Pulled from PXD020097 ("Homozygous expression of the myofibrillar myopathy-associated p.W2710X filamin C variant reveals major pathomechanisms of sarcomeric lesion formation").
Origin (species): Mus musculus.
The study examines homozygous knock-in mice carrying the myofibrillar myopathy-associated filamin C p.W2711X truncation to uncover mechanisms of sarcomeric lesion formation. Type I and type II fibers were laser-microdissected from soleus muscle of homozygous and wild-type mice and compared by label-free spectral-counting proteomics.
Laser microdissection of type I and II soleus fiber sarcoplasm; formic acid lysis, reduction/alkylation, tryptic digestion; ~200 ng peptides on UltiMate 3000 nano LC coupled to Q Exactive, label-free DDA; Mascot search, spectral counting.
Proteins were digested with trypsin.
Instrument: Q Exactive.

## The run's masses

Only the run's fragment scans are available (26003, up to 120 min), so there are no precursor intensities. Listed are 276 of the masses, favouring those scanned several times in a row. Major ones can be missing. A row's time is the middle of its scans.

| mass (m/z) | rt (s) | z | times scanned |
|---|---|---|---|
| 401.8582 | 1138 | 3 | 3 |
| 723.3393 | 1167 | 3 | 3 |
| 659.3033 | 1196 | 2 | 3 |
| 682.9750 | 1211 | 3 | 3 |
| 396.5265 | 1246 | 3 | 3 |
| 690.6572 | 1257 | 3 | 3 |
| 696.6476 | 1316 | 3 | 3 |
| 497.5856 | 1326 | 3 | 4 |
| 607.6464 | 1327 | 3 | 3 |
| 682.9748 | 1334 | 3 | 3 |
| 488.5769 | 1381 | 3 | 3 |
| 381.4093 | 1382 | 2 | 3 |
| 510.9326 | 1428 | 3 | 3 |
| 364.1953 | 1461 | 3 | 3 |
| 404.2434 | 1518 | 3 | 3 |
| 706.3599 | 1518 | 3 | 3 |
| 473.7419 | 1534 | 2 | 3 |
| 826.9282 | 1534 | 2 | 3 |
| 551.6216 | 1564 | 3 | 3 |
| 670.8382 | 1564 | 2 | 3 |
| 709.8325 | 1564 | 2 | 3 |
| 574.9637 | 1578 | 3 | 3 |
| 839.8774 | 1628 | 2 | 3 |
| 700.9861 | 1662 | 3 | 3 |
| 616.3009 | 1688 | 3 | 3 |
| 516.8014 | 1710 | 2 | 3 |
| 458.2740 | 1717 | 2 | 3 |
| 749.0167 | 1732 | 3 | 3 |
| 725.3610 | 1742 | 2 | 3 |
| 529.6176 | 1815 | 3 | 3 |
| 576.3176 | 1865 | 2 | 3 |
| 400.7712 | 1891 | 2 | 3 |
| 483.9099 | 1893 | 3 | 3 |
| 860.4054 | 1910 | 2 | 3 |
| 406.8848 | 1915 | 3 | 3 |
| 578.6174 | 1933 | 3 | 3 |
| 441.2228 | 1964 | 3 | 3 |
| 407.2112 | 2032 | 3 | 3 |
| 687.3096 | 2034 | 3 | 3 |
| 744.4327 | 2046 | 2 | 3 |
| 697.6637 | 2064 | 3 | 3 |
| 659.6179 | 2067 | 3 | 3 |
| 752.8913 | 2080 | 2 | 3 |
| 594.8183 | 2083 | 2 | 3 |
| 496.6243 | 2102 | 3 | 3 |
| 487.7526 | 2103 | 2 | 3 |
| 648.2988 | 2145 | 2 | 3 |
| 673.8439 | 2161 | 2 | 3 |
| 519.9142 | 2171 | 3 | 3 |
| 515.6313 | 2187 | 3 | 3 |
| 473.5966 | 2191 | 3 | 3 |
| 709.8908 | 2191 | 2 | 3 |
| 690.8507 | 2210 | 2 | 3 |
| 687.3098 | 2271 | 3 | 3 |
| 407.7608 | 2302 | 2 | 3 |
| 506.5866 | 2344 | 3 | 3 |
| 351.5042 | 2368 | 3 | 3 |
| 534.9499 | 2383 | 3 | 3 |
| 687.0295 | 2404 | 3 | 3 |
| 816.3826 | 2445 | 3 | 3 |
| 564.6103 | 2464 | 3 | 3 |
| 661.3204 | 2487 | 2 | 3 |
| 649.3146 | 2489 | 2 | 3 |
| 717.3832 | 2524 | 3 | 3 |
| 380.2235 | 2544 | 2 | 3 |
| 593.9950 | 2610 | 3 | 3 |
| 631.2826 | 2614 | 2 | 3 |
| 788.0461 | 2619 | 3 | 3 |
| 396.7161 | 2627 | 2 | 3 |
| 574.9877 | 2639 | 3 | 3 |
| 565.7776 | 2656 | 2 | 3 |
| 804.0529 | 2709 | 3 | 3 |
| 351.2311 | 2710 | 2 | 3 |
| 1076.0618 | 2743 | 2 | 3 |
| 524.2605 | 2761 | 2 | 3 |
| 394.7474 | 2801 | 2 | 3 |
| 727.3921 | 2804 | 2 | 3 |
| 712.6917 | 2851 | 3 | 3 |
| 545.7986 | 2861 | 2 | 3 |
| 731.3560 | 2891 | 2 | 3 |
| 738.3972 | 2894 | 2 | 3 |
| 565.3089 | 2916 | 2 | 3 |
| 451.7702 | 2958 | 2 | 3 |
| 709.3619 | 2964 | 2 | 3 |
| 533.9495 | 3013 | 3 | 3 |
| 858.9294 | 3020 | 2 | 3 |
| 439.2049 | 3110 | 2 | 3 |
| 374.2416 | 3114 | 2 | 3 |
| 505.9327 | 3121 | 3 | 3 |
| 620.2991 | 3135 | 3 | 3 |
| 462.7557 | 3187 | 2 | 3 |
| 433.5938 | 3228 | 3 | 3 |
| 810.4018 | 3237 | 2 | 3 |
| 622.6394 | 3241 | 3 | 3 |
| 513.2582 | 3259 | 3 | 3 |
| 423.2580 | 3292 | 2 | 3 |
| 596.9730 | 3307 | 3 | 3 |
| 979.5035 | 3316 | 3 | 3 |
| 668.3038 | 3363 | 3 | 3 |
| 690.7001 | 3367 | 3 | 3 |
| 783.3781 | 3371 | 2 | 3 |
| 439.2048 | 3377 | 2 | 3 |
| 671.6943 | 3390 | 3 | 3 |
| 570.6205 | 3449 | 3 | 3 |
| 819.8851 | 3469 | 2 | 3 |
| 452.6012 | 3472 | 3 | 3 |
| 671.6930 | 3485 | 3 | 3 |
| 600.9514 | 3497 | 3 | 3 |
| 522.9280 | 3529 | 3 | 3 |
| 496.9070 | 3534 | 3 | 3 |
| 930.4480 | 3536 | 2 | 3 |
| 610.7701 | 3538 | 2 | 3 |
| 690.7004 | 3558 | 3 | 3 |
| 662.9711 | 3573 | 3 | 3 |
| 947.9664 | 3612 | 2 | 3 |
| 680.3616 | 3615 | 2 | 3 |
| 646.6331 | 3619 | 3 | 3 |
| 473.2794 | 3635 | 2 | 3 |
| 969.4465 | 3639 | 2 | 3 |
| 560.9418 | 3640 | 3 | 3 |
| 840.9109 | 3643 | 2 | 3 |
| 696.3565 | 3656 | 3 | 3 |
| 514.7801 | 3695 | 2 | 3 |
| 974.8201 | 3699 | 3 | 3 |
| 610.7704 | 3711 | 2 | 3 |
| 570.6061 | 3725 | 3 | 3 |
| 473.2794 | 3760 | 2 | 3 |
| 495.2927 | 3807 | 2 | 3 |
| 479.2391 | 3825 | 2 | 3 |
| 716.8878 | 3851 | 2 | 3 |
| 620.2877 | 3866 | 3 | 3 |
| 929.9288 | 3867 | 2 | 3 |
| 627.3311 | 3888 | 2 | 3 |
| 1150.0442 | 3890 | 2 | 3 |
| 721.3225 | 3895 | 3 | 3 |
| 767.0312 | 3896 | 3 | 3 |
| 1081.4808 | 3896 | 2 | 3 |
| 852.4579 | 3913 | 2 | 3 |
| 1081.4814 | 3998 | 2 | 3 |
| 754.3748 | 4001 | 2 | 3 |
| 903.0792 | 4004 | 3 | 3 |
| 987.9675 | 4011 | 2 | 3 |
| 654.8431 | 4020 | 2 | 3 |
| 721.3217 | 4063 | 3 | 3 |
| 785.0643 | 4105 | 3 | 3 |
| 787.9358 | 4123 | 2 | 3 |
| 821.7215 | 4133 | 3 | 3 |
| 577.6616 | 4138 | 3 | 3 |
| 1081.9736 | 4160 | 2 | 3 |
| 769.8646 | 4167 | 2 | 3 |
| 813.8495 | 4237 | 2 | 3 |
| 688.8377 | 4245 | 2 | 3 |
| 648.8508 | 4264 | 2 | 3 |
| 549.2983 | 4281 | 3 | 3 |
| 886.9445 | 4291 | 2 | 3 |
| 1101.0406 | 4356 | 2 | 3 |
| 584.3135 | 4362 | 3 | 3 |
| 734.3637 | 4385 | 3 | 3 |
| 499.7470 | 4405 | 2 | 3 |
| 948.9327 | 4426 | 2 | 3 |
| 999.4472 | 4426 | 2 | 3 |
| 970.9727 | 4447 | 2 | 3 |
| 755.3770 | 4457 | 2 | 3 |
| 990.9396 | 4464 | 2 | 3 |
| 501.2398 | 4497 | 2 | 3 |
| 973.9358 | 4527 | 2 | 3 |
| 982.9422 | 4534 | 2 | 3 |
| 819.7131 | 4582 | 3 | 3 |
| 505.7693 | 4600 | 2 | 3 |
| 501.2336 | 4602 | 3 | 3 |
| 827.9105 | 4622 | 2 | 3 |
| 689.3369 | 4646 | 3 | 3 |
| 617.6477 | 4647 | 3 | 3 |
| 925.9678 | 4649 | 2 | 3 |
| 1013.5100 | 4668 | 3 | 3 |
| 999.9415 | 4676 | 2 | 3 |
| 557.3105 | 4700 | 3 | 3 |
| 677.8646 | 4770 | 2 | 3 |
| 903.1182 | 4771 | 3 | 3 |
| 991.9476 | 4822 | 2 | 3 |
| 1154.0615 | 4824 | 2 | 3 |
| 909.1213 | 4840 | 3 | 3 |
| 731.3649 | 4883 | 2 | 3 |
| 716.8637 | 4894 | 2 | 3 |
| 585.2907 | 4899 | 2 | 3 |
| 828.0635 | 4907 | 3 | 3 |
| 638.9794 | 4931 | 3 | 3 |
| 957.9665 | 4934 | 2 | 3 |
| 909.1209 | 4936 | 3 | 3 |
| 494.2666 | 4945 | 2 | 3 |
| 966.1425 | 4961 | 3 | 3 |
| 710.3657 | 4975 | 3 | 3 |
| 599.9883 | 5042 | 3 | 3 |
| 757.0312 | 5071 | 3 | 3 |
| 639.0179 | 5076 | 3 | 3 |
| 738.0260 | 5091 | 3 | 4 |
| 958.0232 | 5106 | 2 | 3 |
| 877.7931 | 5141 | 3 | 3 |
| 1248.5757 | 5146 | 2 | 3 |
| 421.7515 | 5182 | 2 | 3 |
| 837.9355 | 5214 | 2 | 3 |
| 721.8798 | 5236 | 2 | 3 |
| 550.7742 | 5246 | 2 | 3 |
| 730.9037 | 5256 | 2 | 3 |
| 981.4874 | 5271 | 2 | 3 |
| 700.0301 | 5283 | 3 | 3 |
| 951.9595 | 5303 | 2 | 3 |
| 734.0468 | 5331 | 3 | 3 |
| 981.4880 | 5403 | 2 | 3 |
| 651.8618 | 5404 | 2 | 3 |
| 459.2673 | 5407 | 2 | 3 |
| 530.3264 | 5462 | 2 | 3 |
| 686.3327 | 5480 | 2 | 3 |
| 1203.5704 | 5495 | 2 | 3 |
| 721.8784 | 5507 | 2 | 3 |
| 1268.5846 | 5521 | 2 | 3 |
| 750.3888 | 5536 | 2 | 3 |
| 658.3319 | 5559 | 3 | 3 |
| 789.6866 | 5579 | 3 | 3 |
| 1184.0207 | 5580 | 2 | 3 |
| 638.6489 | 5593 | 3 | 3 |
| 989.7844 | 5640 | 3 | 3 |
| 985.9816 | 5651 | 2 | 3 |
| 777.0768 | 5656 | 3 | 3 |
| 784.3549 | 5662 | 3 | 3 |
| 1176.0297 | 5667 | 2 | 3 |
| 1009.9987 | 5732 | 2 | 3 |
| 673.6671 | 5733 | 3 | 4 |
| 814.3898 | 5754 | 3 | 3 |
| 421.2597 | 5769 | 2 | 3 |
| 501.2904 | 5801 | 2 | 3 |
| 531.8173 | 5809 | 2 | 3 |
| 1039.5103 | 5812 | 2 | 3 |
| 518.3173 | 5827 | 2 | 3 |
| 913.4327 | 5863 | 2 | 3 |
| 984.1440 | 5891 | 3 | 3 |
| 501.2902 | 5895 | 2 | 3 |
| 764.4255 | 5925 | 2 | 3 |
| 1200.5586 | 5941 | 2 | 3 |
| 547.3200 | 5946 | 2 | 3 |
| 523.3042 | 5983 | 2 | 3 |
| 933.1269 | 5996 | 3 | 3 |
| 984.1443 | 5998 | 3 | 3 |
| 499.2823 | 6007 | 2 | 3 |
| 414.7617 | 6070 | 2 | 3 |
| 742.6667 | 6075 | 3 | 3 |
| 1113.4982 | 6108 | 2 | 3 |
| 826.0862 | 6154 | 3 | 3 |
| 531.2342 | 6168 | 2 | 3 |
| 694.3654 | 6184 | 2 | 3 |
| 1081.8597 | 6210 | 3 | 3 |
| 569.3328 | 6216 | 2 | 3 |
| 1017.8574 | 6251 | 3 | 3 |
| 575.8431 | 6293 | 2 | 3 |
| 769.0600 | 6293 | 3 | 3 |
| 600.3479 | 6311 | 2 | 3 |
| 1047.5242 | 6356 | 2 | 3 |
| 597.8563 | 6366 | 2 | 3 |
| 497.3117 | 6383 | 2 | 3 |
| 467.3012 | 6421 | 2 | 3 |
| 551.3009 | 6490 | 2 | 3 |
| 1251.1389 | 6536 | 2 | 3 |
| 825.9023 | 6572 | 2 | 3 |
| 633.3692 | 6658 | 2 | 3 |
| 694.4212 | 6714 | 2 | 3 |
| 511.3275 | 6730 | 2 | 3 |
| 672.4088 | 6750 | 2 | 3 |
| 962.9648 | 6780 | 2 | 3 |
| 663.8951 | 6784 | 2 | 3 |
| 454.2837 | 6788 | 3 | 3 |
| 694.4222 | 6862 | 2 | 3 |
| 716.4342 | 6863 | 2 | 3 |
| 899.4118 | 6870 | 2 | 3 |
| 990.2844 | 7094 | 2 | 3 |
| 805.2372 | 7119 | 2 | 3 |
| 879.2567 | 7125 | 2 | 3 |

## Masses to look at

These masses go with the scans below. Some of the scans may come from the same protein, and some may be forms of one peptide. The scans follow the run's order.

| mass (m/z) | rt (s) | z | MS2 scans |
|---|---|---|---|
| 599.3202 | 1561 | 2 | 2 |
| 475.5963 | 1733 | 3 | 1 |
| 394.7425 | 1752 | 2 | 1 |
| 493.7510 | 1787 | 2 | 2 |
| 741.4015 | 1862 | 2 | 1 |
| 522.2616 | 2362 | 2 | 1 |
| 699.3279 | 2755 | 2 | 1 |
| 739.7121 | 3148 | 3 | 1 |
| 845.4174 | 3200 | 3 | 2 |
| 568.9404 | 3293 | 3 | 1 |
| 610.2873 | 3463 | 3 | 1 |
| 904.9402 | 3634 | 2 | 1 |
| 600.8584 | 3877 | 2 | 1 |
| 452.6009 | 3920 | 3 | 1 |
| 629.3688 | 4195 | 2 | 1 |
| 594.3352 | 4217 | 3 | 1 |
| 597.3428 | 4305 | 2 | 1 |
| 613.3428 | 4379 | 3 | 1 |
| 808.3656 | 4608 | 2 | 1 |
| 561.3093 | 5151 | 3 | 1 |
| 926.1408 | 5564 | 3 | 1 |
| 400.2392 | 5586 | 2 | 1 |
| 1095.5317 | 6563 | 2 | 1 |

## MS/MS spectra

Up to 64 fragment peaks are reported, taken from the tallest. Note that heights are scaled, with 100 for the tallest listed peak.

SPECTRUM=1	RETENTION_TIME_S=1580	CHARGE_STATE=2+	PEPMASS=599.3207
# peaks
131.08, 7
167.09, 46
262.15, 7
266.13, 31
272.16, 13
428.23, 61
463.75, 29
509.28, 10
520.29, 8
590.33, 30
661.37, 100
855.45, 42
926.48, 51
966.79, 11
Peak labels: 262.15: y2 +SR | 590.33: y5 +LQS | 661.37: y6 +A | 855.45: y7 +H[Carbamidomethyl] | 428.23: y7^2+ | 926.48: y8 +A | 463.75: y8^2+ | 520.29: y9^2+ +L | 272.16: b3 +SAL | 131.08: a2 | 266.13: internal AH[Carbamidomethyl]
Assignment: SALAH[Carbamidomethyl]ALQSSR (prob. 0.90)
Source protein: Myosin-1 (Myh1, Q5SX40)

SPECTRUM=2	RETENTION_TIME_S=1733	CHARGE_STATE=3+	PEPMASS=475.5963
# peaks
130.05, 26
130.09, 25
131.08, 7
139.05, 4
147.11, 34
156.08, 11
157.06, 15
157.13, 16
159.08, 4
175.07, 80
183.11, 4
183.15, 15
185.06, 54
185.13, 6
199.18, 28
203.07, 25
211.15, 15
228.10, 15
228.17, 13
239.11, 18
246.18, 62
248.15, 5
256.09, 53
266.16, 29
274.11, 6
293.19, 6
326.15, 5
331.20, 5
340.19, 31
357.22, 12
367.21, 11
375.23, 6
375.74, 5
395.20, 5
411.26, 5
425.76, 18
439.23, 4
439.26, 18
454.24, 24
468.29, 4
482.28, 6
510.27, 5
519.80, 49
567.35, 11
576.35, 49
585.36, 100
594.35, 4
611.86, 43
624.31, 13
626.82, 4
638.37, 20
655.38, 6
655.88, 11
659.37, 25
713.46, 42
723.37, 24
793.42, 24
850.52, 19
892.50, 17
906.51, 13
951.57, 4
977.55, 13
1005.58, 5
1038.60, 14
Peak labels: 147.11: y1 +K | 246.18: y2 +V | 375.23: y3 +E | 585.36: y5 +PI | 293.19: y5^2+ | 713.46: y6 +K | 850.52: y7 +H | 425.76: y7^2+ | 951.57: y8 +T | 1038.60: y9 +S | 519.80: y9^2+ | 576.35: y10^2+ +L | 611.86: y11^2+ +A | 655.38: y12^2+ +S | 203.07: b2 +DS | 274.11: b3 +A | 130.09: y1-NH3 | 228.17: y2-H2O | 357.22: y3-H2O | 567.35: y5-H2O | 185.06: b2-H2O | 256.09: b3-H2O | 175.07: a2 | 131.08: internal SA-CO | 157.13: internal AL-CO | 159.08: internal SA | 183.15: internal PI-CO | 185.13: internal AL | 211.15: internal PI | 239.11: internal TH | 266.16: internal HK | 326.15: internal STH | 340.19: internal PIE | 367.21: internal THK | 439.23: internal LSTH | 439.26: internal PIEV | 454.24: internal STHK | 468.29: internal KPIE
Assignment: DSALSTHKPIEVK (prob. 0.99)
Source protein: Isoform 2 of LIM domain-binding protein 3 (Ldb3, Q9JKS4-2) (or a close relative)

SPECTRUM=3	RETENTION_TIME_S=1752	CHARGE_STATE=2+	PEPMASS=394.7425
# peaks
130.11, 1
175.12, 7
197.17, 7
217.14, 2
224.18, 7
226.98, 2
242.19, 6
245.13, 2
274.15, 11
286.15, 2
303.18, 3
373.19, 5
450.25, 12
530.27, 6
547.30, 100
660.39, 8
Peak labels: 175.12: y1 +R | 450.25: y4 +GAF | 547.30: y5 +P | 274.15: y5^2+ | 660.39: y6 +L | 242.19: b2 +KL | 530.27: y5-NH3 | 224.18: b2-H2O | 373.19: internal PGAF
Assignment: KLPGAFR (prob. 0.98)
Source protein: Rab-like protein 6 (Rabl6, Q5U3K5)

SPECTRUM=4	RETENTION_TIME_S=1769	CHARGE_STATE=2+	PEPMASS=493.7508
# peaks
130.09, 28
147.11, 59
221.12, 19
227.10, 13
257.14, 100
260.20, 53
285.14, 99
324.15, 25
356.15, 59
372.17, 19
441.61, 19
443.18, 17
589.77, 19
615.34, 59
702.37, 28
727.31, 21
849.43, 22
Peak labels: 147.11: y1 +K | 260.20: y2 +L | 615.34: y5 +PEE | 702.37: y6 +S | 849.43: y7 +F | 285.14: b2 +HF | 372.17: b3 +S | 727.31: b6 +PEE | 130.09: y1-NH3 | 257.14: a2 | 227.10: internal PE | 356.15: internal PEE | 443.18: internal SPEE
Assignment: HFSPEELK (prob. 0.99)
Source protein: Alpha-crystallin B chain (Cryab, P23927)

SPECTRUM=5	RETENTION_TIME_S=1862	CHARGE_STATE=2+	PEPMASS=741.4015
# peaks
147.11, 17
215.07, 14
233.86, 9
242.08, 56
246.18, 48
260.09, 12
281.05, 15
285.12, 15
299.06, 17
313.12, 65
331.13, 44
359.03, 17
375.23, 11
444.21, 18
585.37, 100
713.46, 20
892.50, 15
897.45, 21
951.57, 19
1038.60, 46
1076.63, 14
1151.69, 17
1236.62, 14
Against scan 2, this peptide measures about 57.02 Da heavier. The peaks in common include scan 2's y1, y2, y3, y5, y6, y8 and y9. Moved by the same mass: scan 2's b2 to 260.09, b3 to 331.13.
Peak labels: 147.11: y1 +K | 246.18: y2 +V | 375.23: y3 +E | 585.37: y5 +PI | 713.46: y6 +K | 951.57: y8 +TH | 1038.60: y9 +S | 1151.69: y10 +L | 260.09: b2 +[Carbamidomethyl]-DS | 331.13: b3 +A | 444.21: b4 +L | 897.45: b8 | 1236.62: b11 +PIE | 242.08: b2-H2O | 313.12: b3-H2O
Assignment: [Carbamidomethyl]-DSALSTHKPIEVK (prob. 0.75) / none of these (prob. 0.25)
Source protein: Isoform 2 of LIM domain-binding protein 3 (Ldb3, Q9JKS4-2) (or a close relative), if the peptide is right

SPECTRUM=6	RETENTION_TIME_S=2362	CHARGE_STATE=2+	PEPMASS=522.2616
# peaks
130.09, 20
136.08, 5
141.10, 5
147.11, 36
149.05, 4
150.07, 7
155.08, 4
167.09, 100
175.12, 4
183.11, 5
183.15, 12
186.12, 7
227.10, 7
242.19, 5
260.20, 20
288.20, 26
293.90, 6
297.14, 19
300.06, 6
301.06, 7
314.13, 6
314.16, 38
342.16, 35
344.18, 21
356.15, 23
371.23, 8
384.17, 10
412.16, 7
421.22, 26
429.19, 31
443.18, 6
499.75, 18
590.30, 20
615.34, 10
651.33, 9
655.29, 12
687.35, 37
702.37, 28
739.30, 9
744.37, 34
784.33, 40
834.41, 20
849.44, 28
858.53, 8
Against scan 4, this peptide measures about 57.02 Da heavier. Recurring here: scan 4's y1, y2, y5, y6 and y7. Shifted by that mass: that scan's b2 to 342.16, b3 to 429.19, b6 to 784.33.
Peak labels: 147.11: y1 +K | 260.20: y2 +L | 615.34: y5 +PEE | 702.37: y6 +S | 849.44: y7 +F | 342.16: b2 +[Carbamidomethyl]-HF | 429.19: b3 +S | 655.29: b5 +PE | 784.33: b6 +E | 130.09: y1-NH3 | 242.19: y2-H2O | 371.23: y3-H2O | 167.09: a1 | 314.16: a2 | 227.10: internal PE | 314.13: internal SPE | 356.15: internal PEE | 443.18: internal SPEE
Assignment: [Carbamidomethyl]-HFSPEELK (prob. 0.60) / H[Carbamidomethyl]FSPEELK (prob. 0.25)
Same sequence; the site is what is uncertain.
Source protein: Alpha-crystallin B chain (Cryab, P23927)

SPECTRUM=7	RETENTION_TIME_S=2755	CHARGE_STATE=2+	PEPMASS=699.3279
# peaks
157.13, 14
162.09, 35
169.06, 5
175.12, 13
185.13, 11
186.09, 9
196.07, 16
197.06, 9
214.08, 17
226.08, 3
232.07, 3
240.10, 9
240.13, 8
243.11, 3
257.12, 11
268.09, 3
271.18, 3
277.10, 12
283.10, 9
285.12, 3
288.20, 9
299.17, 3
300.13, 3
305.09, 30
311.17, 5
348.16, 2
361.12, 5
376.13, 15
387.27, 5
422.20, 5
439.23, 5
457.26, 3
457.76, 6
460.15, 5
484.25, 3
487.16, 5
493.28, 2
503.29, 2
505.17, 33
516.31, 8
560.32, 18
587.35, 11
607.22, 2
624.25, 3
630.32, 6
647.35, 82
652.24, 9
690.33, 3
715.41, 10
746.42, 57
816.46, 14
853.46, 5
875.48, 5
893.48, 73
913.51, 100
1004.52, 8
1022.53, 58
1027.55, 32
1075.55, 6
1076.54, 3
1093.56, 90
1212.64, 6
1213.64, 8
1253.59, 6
Peak labels: 175.12: y1 +R | 288.20: y2 +L | 503.29: y4 +SQ | 560.32: y5 +G | 647.35: y6 +S | 746.42: y7 +V | 893.48: y8 +F | 1022.53: y9 +E | 1093.56: y10 +A | 1253.59: y11 +C[Carbamidomethyl] | 305.09: b2 +[Carbamidomethyl]-SC[Carbamidomethyl] | 376.13: b3 +A | 505.17: b4 +E | 652.24: b5 +F | 271.18: y2-NH3 | 630.32: y6-NH3 | 875.48: y8-H2O | 1004.52: y9-H2O | 1075.55: y10-H2O | 1076.54: y10-NH3 | 487.16: b4-H2O | 277.10: a2 | 624.25: a5 | 232.07: internal C[Carbamidomethyl]A | 348.16: internal AEF | 361.12: internal C[Carbamidomethyl]AE
Assignment: [Carbamidomethyl]-SC[Carbamidomethyl]AEFVSGSQLR (prob. 0.80) / none of these (prob. 0.20)
Source protein: ATP synthase peripheral stalk subunit d, mitochondrial (Atp5pd, Q9DCX2), if the peptide is right

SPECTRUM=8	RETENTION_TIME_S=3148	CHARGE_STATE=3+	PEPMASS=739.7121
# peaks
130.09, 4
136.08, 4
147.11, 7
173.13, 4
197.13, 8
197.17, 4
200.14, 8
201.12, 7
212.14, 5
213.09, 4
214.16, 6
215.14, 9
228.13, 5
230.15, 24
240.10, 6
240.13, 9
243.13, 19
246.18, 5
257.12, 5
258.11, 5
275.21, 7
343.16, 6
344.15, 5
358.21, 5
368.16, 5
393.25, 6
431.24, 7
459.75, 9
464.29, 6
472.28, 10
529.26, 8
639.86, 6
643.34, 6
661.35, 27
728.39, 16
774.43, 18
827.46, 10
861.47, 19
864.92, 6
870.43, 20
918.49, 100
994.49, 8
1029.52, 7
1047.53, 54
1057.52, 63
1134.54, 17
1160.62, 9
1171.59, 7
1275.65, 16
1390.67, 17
Peak labels: 147.11: y1 +K | 275.21: y2 +K | 661.35: y5 +EQE | 774.43: y6 +L | 861.47: y7 +S | 431.24: y7^2+ | 918.49: y8 +G | 459.75: y8^2+ | 1047.53: y9 +E | 1160.62: y10 +L | 1275.65: y11 +D | 1390.67: y12 +D | 994.49: y17^2+ | 230.15: b2 +TK | 472.28: b4 +LE | 728.39: b6 +QQ | 827.46: b7 +V | 1057.52: b9 +DD | 529.26: b9^2+ | 130.09: y1-NH3 | 643.34: y5-H2O | 1029.52: y9-H2O | 864.92: y15-NH3^2+ | 212.14: b2-H2O | 173.13: internal SL-CO | 200.14: internal QV-CO | 201.12: internal SL | 215.14: internal LE-CO | 228.13: internal QV | 240.10: internal EQ-H2O | 243.13: internal LE | 257.12: internal QQ | 258.11: internal EQ | 343.16: internal QVD | 344.15: internal DDL
Assignment: TKLEQQVDDLEGSLEQEKK (prob. 0.99)
Source protein: Myosin-4 (Myh4, Q5SX39) (or a close relative)

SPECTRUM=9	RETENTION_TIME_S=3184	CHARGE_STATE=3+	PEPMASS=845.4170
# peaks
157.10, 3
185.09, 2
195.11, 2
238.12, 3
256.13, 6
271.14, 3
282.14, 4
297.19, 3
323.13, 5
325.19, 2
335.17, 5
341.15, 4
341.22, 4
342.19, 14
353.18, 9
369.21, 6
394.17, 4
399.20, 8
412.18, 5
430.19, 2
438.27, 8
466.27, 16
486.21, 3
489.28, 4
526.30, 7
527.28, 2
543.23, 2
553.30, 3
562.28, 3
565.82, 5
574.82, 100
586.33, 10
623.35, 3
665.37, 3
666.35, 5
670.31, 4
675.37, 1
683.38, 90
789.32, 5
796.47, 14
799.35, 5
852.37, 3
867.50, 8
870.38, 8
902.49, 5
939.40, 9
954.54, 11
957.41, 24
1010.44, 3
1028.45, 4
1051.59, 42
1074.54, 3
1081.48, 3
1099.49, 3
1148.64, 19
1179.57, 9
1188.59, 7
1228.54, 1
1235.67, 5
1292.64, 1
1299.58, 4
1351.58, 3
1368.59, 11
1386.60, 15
Peak labels: 489.28: y5 | 586.33: y6 +P | 683.38: y7 +P | 342.19: y7^2+ | 796.47: y8 +L | 867.50: y9 +A | 954.54: y10 +S | 1051.59: y11 +P | 526.30: y11^2+ | 1148.64: y12 +P | 574.82: y12^2+ | 1235.67: y13 +S | 430.19: b5 | 1099.49: b11 | 1228.54: b12 +E | 1299.58: b13 +A | 1386.60: b14 +S | 665.37: y7-H2O | 666.35: y7-NH3 | 565.82: y12-H2O^2+ | 341.15: b4-H2O | 412.18: b5-H2O | 1081.48: b11-H2O | 1368.59: b14-H2O | 157.10: internal SP-CO | 185.09: internal SP | 195.11: internal PP | 238.12: internal ASP-H2O | 256.13: internal ASP | 282.14: internal SPP | 297.19: internal PAK | 325.19: internal PGLG | 353.18: internal ASPP | 369.21: internal PSAL | 466.27: internal PPSAL | 670.31: internal PAKEED
Assignment: EAGTAPAKEEDEASPPSALPPGLGSR (prob. 0.90)
Source protein: MyBP-C slow (Mybpc1, G0YZM8)

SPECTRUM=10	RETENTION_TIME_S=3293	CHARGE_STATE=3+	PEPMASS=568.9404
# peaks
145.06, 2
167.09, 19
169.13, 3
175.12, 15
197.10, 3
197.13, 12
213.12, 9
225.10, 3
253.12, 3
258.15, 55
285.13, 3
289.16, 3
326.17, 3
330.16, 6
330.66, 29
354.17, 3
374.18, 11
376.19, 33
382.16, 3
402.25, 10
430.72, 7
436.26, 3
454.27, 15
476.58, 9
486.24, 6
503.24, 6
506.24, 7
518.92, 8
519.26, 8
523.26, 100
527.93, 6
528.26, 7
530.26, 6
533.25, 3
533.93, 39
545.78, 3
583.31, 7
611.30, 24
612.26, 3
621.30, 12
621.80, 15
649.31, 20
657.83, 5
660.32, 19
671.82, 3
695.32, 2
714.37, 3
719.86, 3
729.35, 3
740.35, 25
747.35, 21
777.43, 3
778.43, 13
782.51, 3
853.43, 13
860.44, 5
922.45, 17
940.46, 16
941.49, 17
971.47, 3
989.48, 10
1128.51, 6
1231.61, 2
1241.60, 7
Peak labels: none
Assignment: not identified

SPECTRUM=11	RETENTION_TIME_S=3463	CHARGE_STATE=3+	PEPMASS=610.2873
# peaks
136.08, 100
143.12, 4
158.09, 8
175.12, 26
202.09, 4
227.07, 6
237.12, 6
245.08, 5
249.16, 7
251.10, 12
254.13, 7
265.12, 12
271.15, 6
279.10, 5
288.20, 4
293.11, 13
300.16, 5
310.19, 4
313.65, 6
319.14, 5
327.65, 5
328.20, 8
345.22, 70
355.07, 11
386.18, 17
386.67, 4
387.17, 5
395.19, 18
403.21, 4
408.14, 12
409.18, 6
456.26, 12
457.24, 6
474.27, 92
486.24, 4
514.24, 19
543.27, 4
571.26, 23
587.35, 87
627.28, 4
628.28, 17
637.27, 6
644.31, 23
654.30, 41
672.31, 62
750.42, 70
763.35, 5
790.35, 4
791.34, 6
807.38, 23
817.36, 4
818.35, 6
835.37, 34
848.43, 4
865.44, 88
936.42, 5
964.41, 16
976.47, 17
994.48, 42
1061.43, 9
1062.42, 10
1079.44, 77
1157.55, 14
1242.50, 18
Peak labels: 175.12: y1 +R | 288.20: y2 +L | 345.22: y3 +G | 474.27: y4 +E | 587.35: y5 +L | 750.42: y6 +Y | 865.44: y7 +D | 994.48: y8 +E | 1157.55: y9 +Y | 271.15: b2 +NR | 386.18: b3 +D | 514.24: b4 +Q | 571.26: b5 +G | 672.31: b6 +T | 835.37: b7 +Y | 964.41: b8 +E | 1079.44: b9 +D | 1242.50: b10 +Y | 158.09: y1-NH3 | 328.20: y3-NH3 | 456.26: y4-H2O | 457.24: y4-NH3 | 976.47: y8-H2O | 254.13: b2-NH3 | 654.30: b6-H2O | 327.65: b6-H2O^2+ | 817.36: b7-H2O | 818.35: b7-NH3 | 409.18: b7-H2O^2+ | 1061.43: b9-H2O | 1062.42: b9-NH3 | 486.24: a4 | 543.27: a5 | 644.31: a6 | 807.38: a7 | 936.42: a8 | 227.07: internal ED-H2O | 237.12: internal TY-CO | 245.08: internal ED | 251.10: internal DY-CO | 265.12: internal TY | 279.10: internal DY | 293.11: internal YE | 300.16: internal LEG | 408.14: internal YED | 136.08: imm(Y)
Assignment: NRDQGTYEDYLEGLR (prob. 0.99)
Source protein: Myosin light chain 6B (Myl6b, Q8CI43)

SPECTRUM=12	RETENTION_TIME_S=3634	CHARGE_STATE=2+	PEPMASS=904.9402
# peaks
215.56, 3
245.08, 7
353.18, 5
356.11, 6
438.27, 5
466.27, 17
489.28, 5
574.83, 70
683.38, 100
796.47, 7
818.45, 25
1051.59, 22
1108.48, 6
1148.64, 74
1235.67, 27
Against scan 9, this peptide measures about 725.36 Da lighter. The peaks in common include scan 9's y5, y7, y8, y11, y12, y12^2+ and y13.
Peak labels: 489.28: y5 | 683.38: y7 +PP | 796.47: y8 +L | 1051.59: y11 +PSA | 1148.64: y12 +P | 574.83: y12^2+ | 1235.67: y13 +S | 356.11: b3-H2O | 1108.48: b11-H2O | 245.08: internal ED | 353.18: internal ASPP | 466.27: internal PPSAL
Assignment: EEDEASPPSALPPGLGSR (prob. 0.90)
Source protein: MyBP-C slow (Mybpc1, G0YZM8)

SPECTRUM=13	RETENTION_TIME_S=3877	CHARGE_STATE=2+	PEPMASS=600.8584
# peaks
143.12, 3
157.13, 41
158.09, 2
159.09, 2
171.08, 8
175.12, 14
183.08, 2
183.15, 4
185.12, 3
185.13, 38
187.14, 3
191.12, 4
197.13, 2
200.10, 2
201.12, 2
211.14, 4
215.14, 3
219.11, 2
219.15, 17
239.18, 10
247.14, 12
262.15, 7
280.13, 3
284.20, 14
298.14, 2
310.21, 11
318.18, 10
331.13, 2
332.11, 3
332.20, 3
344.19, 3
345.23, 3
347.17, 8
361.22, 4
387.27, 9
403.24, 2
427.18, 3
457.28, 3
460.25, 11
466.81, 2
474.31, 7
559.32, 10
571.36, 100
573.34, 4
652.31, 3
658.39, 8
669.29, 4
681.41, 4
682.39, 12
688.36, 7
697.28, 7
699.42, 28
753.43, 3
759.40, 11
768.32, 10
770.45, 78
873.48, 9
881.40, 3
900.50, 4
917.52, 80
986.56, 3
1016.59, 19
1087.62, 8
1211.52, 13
Peak labels: 175.12: y1 +R | 262.15: y2 +S | 361.22: y3 +V | 474.31: y4 +I | 571.36: y5 +P | 699.42: y6 +Q | 770.45: y7 +A | 917.52: y8 +F | 1016.59: y9 +V | 1087.62: y10 +A | 185.13: b2 +LA | 284.20: b3 +V | 158.09: y1-NH3 | 344.19: y3-NH3 | 457.28: y4-NH3 | 681.41: y6-H2O | 682.39: y6-NH3 | 753.43: y7-NH3 | 900.50: y8-NH3 | 157.13: a2 | 183.15: internal PI-CO | 191.12: internal FA-CO | 200.10: internal AQ | 211.14: internal PI | 219.11: internal FA | 219.15: internal VF-CO | 247.14: internal VF | 310.21: internal PIV | 318.18: internal AVF | 347.17: internal FAQ
Assignment: LAVFAQPIVSR (prob. 0.99)
Source protein: Ryanodine receptor 1 (Ryr1, E9PZQ0)

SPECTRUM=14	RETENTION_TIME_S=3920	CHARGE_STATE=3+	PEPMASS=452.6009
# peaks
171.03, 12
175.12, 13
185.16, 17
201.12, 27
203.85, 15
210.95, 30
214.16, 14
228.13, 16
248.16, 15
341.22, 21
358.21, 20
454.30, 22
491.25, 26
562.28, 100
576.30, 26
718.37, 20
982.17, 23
Peak labels: 248.16: y2 +TK | 491.25: y4 +DQ | 562.28: y5 +A | 718.37: y7 +GV | 341.22: b3 +IVQ | 454.30: b4 +L | 358.21: y3-H2O | 185.16: a2 | 228.13: internal VQ
Assignment: IVQLLAGVADQTK (prob. 0.99)
Source protein: Electrogenic aspartate/glutamate antiporter SLC25A12, mitochondrial (Slc25a12, Q8BH59)

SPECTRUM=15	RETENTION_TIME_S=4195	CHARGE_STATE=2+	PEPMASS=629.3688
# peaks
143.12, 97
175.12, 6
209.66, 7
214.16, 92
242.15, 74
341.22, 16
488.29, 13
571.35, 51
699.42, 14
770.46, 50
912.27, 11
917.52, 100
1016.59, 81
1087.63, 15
Relative to scan 13, the neutral mass is about 57.02 Da heavier. Recurring here: scan 13's y1, y5, y6, y7, y8, y9 and y10. Shifted by that mass: scan 13's b2 to 242.15, b3 to 341.22.
Peak labels: 175.12: y1 +R | 571.35: y5 | 699.42: y6 +Q | 770.46: y7 +A | 917.52: y8 +F | 1016.59: y9 +V | 1087.63: y10 +A | 242.15: b2 +[Carbamidomethyl]-LA | 341.22: b3 +V | 488.29: b4 +F | 143.12: a1 | 214.16: a2
Assignment: [Carbamidomethyl]-LAVFAQPIVSR (prob. 0.90)
Source protein: Ryanodine receptor 1 (Ryr1, E9PZQ0)

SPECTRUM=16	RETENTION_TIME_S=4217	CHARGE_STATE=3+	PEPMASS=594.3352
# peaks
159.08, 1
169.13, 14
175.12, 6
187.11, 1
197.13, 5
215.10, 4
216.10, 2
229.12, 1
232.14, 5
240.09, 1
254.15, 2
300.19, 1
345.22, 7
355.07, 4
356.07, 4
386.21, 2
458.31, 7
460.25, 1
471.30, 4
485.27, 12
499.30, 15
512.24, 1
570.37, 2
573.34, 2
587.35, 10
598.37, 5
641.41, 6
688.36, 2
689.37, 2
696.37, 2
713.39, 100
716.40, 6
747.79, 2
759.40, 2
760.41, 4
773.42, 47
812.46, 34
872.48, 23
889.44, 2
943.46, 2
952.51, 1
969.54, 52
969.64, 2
Peak labels: 175.12: y1 +R | 232.14: y2 +G | 345.22: y3 +L | 458.31: y4 +L | 587.35: y5 +E | 716.40: y6 +E | 773.42: y7 +G | 872.48: y8 +V | 969.54: y9 +P | 485.27: y9^2+ | 386.21: b4 | 499.30: b5 +I | 598.37: b6 +V | 713.39: b7 +D | 812.46: b8 +V | 952.51: y9-NH3 | 696.37: b7-NH3 | 471.30: a5 | 570.37: a6 | 159.08: internal TG | 169.13: internal VP-CO | 187.11: internal VD-CO | 197.13: internal VP | 215.10: internal VD | 254.15: internal PVG | 512.24: internal PVGEE
Assignment: RTGAIVDVPVGEELLGR (prob. 0.99)
Source protein: ATP synthase F(1) complex subunit alpha, mitochondrial (Atp5f1a, Q03265)

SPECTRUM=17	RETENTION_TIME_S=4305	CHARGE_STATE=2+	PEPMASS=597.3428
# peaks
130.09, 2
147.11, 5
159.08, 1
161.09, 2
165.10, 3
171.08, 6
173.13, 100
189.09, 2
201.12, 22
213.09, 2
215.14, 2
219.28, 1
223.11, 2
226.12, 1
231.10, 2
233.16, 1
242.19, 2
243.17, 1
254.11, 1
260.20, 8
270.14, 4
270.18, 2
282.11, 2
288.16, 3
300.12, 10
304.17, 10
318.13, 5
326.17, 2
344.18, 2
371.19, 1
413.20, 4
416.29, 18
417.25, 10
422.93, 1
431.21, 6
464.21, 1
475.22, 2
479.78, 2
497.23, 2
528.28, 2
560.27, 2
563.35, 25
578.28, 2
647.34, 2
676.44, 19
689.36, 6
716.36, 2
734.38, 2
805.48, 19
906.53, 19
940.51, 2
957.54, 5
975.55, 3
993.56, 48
Peak labels: 147.11: y1 +K | 260.20: y2 +L | 416.29: y3 +K[Formyl] | 563.35: y4 +F | 676.44: y5 +L | 805.48: y6 +E | 906.53: y7 +T | 993.56: y8 +S | 201.12: b2 +SL | 288.16: b3 +S | 130.09: y1-NH3 | 242.19: y2-H2O | 243.17: y2-NH3 | 975.55: y8-H2O | 270.14: b3-H2O | 371.19: b4-H2O | 173.13: a2 | 161.09: internal ST-CO | 171.08: internal ST-H2O | 189.09: internal ST | 213.09: internal TE-H2O | 231.10: internal TE | 270.18: internal K[Formyl]L | 300.12: internal STE-H2O | 304.17: internal FK[Formyl] | 318.13: internal STE | 326.17: internal TEL-H2O | 344.18: internal TEL | 417.25: internal LFK[Formyl] | 431.21: internal LSTE
Assignment: SLSTELFK[Formyl]LK (prob. 0.45) / SLSTELFK[Formyl]IK (prob. 0.45)
Mass alone cannot separate the I and L versions.
Source protein: Myosin-1 (Myh1, Q5SX40) (or a close relative)

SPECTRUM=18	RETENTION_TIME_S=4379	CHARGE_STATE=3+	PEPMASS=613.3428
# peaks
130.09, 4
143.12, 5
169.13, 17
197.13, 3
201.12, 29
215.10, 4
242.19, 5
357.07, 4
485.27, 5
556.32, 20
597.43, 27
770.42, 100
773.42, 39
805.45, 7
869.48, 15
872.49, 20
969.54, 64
Peak labels: 773.42: y7 | 872.49: y8 +V | 969.54: y9 +P | 485.27: y9^2+ | 556.32: b5 | 770.42: b7 +VD | 869.48: b8 +V | 169.13: internal VP-CO | 197.13: internal VP | 215.10: internal VD
Assignment: [Carbamidomethyl]-RTGAIVDVPVGEELLGR (prob. 0.35) / none of these (prob. 0.65)
Source protein: ATP synthase F(1) complex subunit alpha, mitochondrial (Atp5f1a, Q03265), if the peptide is right

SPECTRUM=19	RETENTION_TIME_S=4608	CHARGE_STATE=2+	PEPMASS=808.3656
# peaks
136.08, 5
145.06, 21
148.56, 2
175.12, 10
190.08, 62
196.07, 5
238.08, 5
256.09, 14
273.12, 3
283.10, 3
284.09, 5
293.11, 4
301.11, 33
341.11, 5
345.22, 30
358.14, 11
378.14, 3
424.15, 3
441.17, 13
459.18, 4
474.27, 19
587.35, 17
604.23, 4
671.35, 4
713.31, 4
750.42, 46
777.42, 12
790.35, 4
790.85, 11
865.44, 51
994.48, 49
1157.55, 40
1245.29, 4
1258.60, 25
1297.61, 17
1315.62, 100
Peak labels: 175.12: y1 +R | 345.22: y3 +GL | 474.27: y4 +E | 587.35: y5 +L | 750.42: y6 +Y | 865.44: y7 +D | 994.48: y8 +E | 1157.55: y9 +Y | 1258.60: y10 +T | 1315.62: y11 +G | 301.11: b2 +[Carbamidomethyl]-DQ | 358.14: b3 +G | 459.18: b4 +T | 1297.61: y11-H2O | 283.10: b2-H2O | 284.09: b2-NH3 | 341.11: b3-NH3 | 441.17: b4-H2O | 604.23: b5-H2O | 145.06: a1 | 273.12: a2 | 293.11: internal YE | 136.08: imm(Y)
Assignment: [Carbamidomethyl]-DQGTYEDYLEGLR (prob. 0.45) / D[Carbamidomethyl]QGTYEDYLEGLR (prob. 0.15) / none of these (prob. 0.40)
Same sequence; the site is what is uncertain.
Source protein: Myosin light chain 6B (Myl6b, Q8CI43), if the peptide is right

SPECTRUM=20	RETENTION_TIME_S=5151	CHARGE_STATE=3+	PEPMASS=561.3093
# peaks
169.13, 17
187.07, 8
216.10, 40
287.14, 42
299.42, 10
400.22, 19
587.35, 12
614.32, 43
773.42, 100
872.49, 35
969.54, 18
Compared with scan 16, the neutral mass is about 99.08 Da lighter. Recurring here: that scan's y5, y7, y8 and y9. Shifted by that mass: that scan's b4 to 287.14 (b3 here), b5 to 400.22 (b4 here), b7 to 614.32 (b6 here).
Peak labels: 587.35: y5 | 773.42: y7 +GE | 872.49: y8 +V | 969.54: y9 +P | 216.10: b2 +[Carbamidomethyl]-TG | 287.14: b3 +A | 400.22: b4 +I | 614.32: b6 +VD | 187.07: internal GE
Assignment: [Carbamidomethyl]-TGAIVDVPVGEELLGR (prob. 0.70) / none of these (prob. 0.30)
Source protein: ATP synthase F(1) complex subunit alpha, mitochondrial (Atp5f1a, Q03265), if the peptide is right

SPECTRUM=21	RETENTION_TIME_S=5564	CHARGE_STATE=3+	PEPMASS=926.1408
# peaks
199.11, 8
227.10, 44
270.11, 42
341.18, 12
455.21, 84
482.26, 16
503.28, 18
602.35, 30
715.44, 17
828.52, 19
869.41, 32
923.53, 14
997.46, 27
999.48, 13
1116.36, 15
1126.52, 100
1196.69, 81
Peak labels: 503.28: y4 | 602.35: y5 +V | 715.44: y6 +I | 828.52: y7 +I | 1196.69: y11 | 869.41: b8 | 1126.52: b10 +QE | 199.11: internal EP-CO | 227.10: internal EP | 270.11: internal DPG | 455.21: internal PELD | 482.26: internal PGDVI
Assignment: ILFHGEGDQEPELDPGDVIIVLDQK (prob. 0.90)
Source protein: DnaJ homolog subfamily A member 4 (Dnaja4, Q9JMC3)

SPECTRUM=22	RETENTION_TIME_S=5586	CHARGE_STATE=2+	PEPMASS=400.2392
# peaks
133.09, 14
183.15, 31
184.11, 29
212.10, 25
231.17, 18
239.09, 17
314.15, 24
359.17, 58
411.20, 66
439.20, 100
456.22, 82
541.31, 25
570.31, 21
Peak labels: 231.17: y2 +IV | 212.10: b2 +[Carbamidomethyl]-GP | 359.17: b3 +F | 456.22: b4 +P | 184.11: a2
Assignment: [Carbamidomethyl]-GPFPIIV (prob. 0.70) / none of these (prob. 0.30)
Source protein: Beta-casein (CSN2, P02666, Bos taurus), a common contaminant, if the peptide is right

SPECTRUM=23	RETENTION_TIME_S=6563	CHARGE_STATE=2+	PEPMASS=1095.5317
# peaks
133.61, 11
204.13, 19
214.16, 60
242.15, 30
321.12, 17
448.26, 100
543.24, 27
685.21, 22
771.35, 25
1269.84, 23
Peak labels: 204.13: y2 +GK | 448.26: y4 +PF | 242.15: b2 +[Carbamidomethyl]-AL | 543.24: b5 +ADD | 771.35: b7 +VE | 214.16: a2
Assignment: [Carbamidomethyl]-ALADDVELYC[Carbamidomethyl]FQFLPFGK (prob. 0.40) / none of these (prob. 0.60)
Source protein: Carnitine O-palmitoyltransferase 1, muscle isoform (Cpt1b, Q924X2), if the peptide is right

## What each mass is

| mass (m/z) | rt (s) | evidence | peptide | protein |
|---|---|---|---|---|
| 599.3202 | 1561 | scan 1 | SALAH[Carbamidomethyl]ALQSSR | Myh1 |
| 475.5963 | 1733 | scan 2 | DSALSTHKPIEVK | Ldb3 (or a close relative) |
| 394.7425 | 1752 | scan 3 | KLPGAFR | Rabl6 |
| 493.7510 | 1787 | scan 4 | HFSPEELK | Cryab |
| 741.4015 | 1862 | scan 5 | [Carbamidomethyl]-DSALSTHKPIEVK (uncertain) | Ldb3 (or a close relative), if the peptide is right |
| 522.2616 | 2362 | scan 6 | [Carbamidomethyl]-HFSPEELK (site uncertain) | Cryab |
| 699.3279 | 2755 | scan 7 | [Carbamidomethyl]-SC[Carbamidomethyl]AEFVSGSQLR (uncertain) | Atp5pd, if the peptide is right |
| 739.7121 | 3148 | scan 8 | TKLEQQVDDLEGSLEQEKK | Myh4 (or a close relative) |
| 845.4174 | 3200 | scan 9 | EAGTAPAKEEDEASPPSALPPGLGSR | Mybpc1 |
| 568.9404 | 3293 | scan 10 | unknown | - |
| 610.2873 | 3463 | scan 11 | NRDQGTYEDYLEGLR | Myl6b |
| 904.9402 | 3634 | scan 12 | EEDEASPPSALPPGLGSR | Mybpc1 |
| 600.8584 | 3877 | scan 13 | LAVFAQPIVSR | Ryr1 |
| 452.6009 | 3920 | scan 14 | IVQLLAGVADQTK | Slc25a12 |
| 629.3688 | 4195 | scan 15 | [Carbamidomethyl]-LAVFAQPIVSR | Ryr1 |
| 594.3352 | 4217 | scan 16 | RTGAIVDVPVGEELLGR | Atp5f1a |
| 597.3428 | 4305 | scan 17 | SLSTELFK[Formyl]LK (I or L uncertain) | Myh1 (or a close relative) |
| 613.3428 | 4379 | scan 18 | [Carbamidomethyl]-RTGAIVDVPVGEELLGR (only a guess) | Atp5f1a, if the peptide is right |
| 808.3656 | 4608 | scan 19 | [Carbamidomethyl]-DQGTYEDYLEGLR (only a guess) | Myl6b, if the peptide is right |
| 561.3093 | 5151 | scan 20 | [Carbamidomethyl]-TGAIVDVPVGEELLGR (uncertain) | Atp5f1a, if the peptide is right |
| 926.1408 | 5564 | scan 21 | ILFHGEGDQEPELDPGDVIIVLDQK | Dnaja4 |
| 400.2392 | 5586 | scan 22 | [Carbamidomethyl]-GPFPIIV (uncertain) | CSN2 of Bos taurus, a contaminant, if the peptide is right |
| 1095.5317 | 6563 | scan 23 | [Carbamidomethyl]-ALADDVELYC[Carbamidomethyl]FQFLPFGK (only a guess) | Cpt1b, if the peptide is right |

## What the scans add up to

- Scans 1 and 17: 2 peptides of Myosin-1 (Myh1, Q5SX40). These scans cover residues 1334-1344 and 1483-1492 of its 1942 residues. 1 of the peptides could also come from a close relative.
- Scans 9 and 12: 2 peptides of MyBP-C slow (Mybpc1, G0YZM8). These scans cover residues 27-52 of its 285 residues.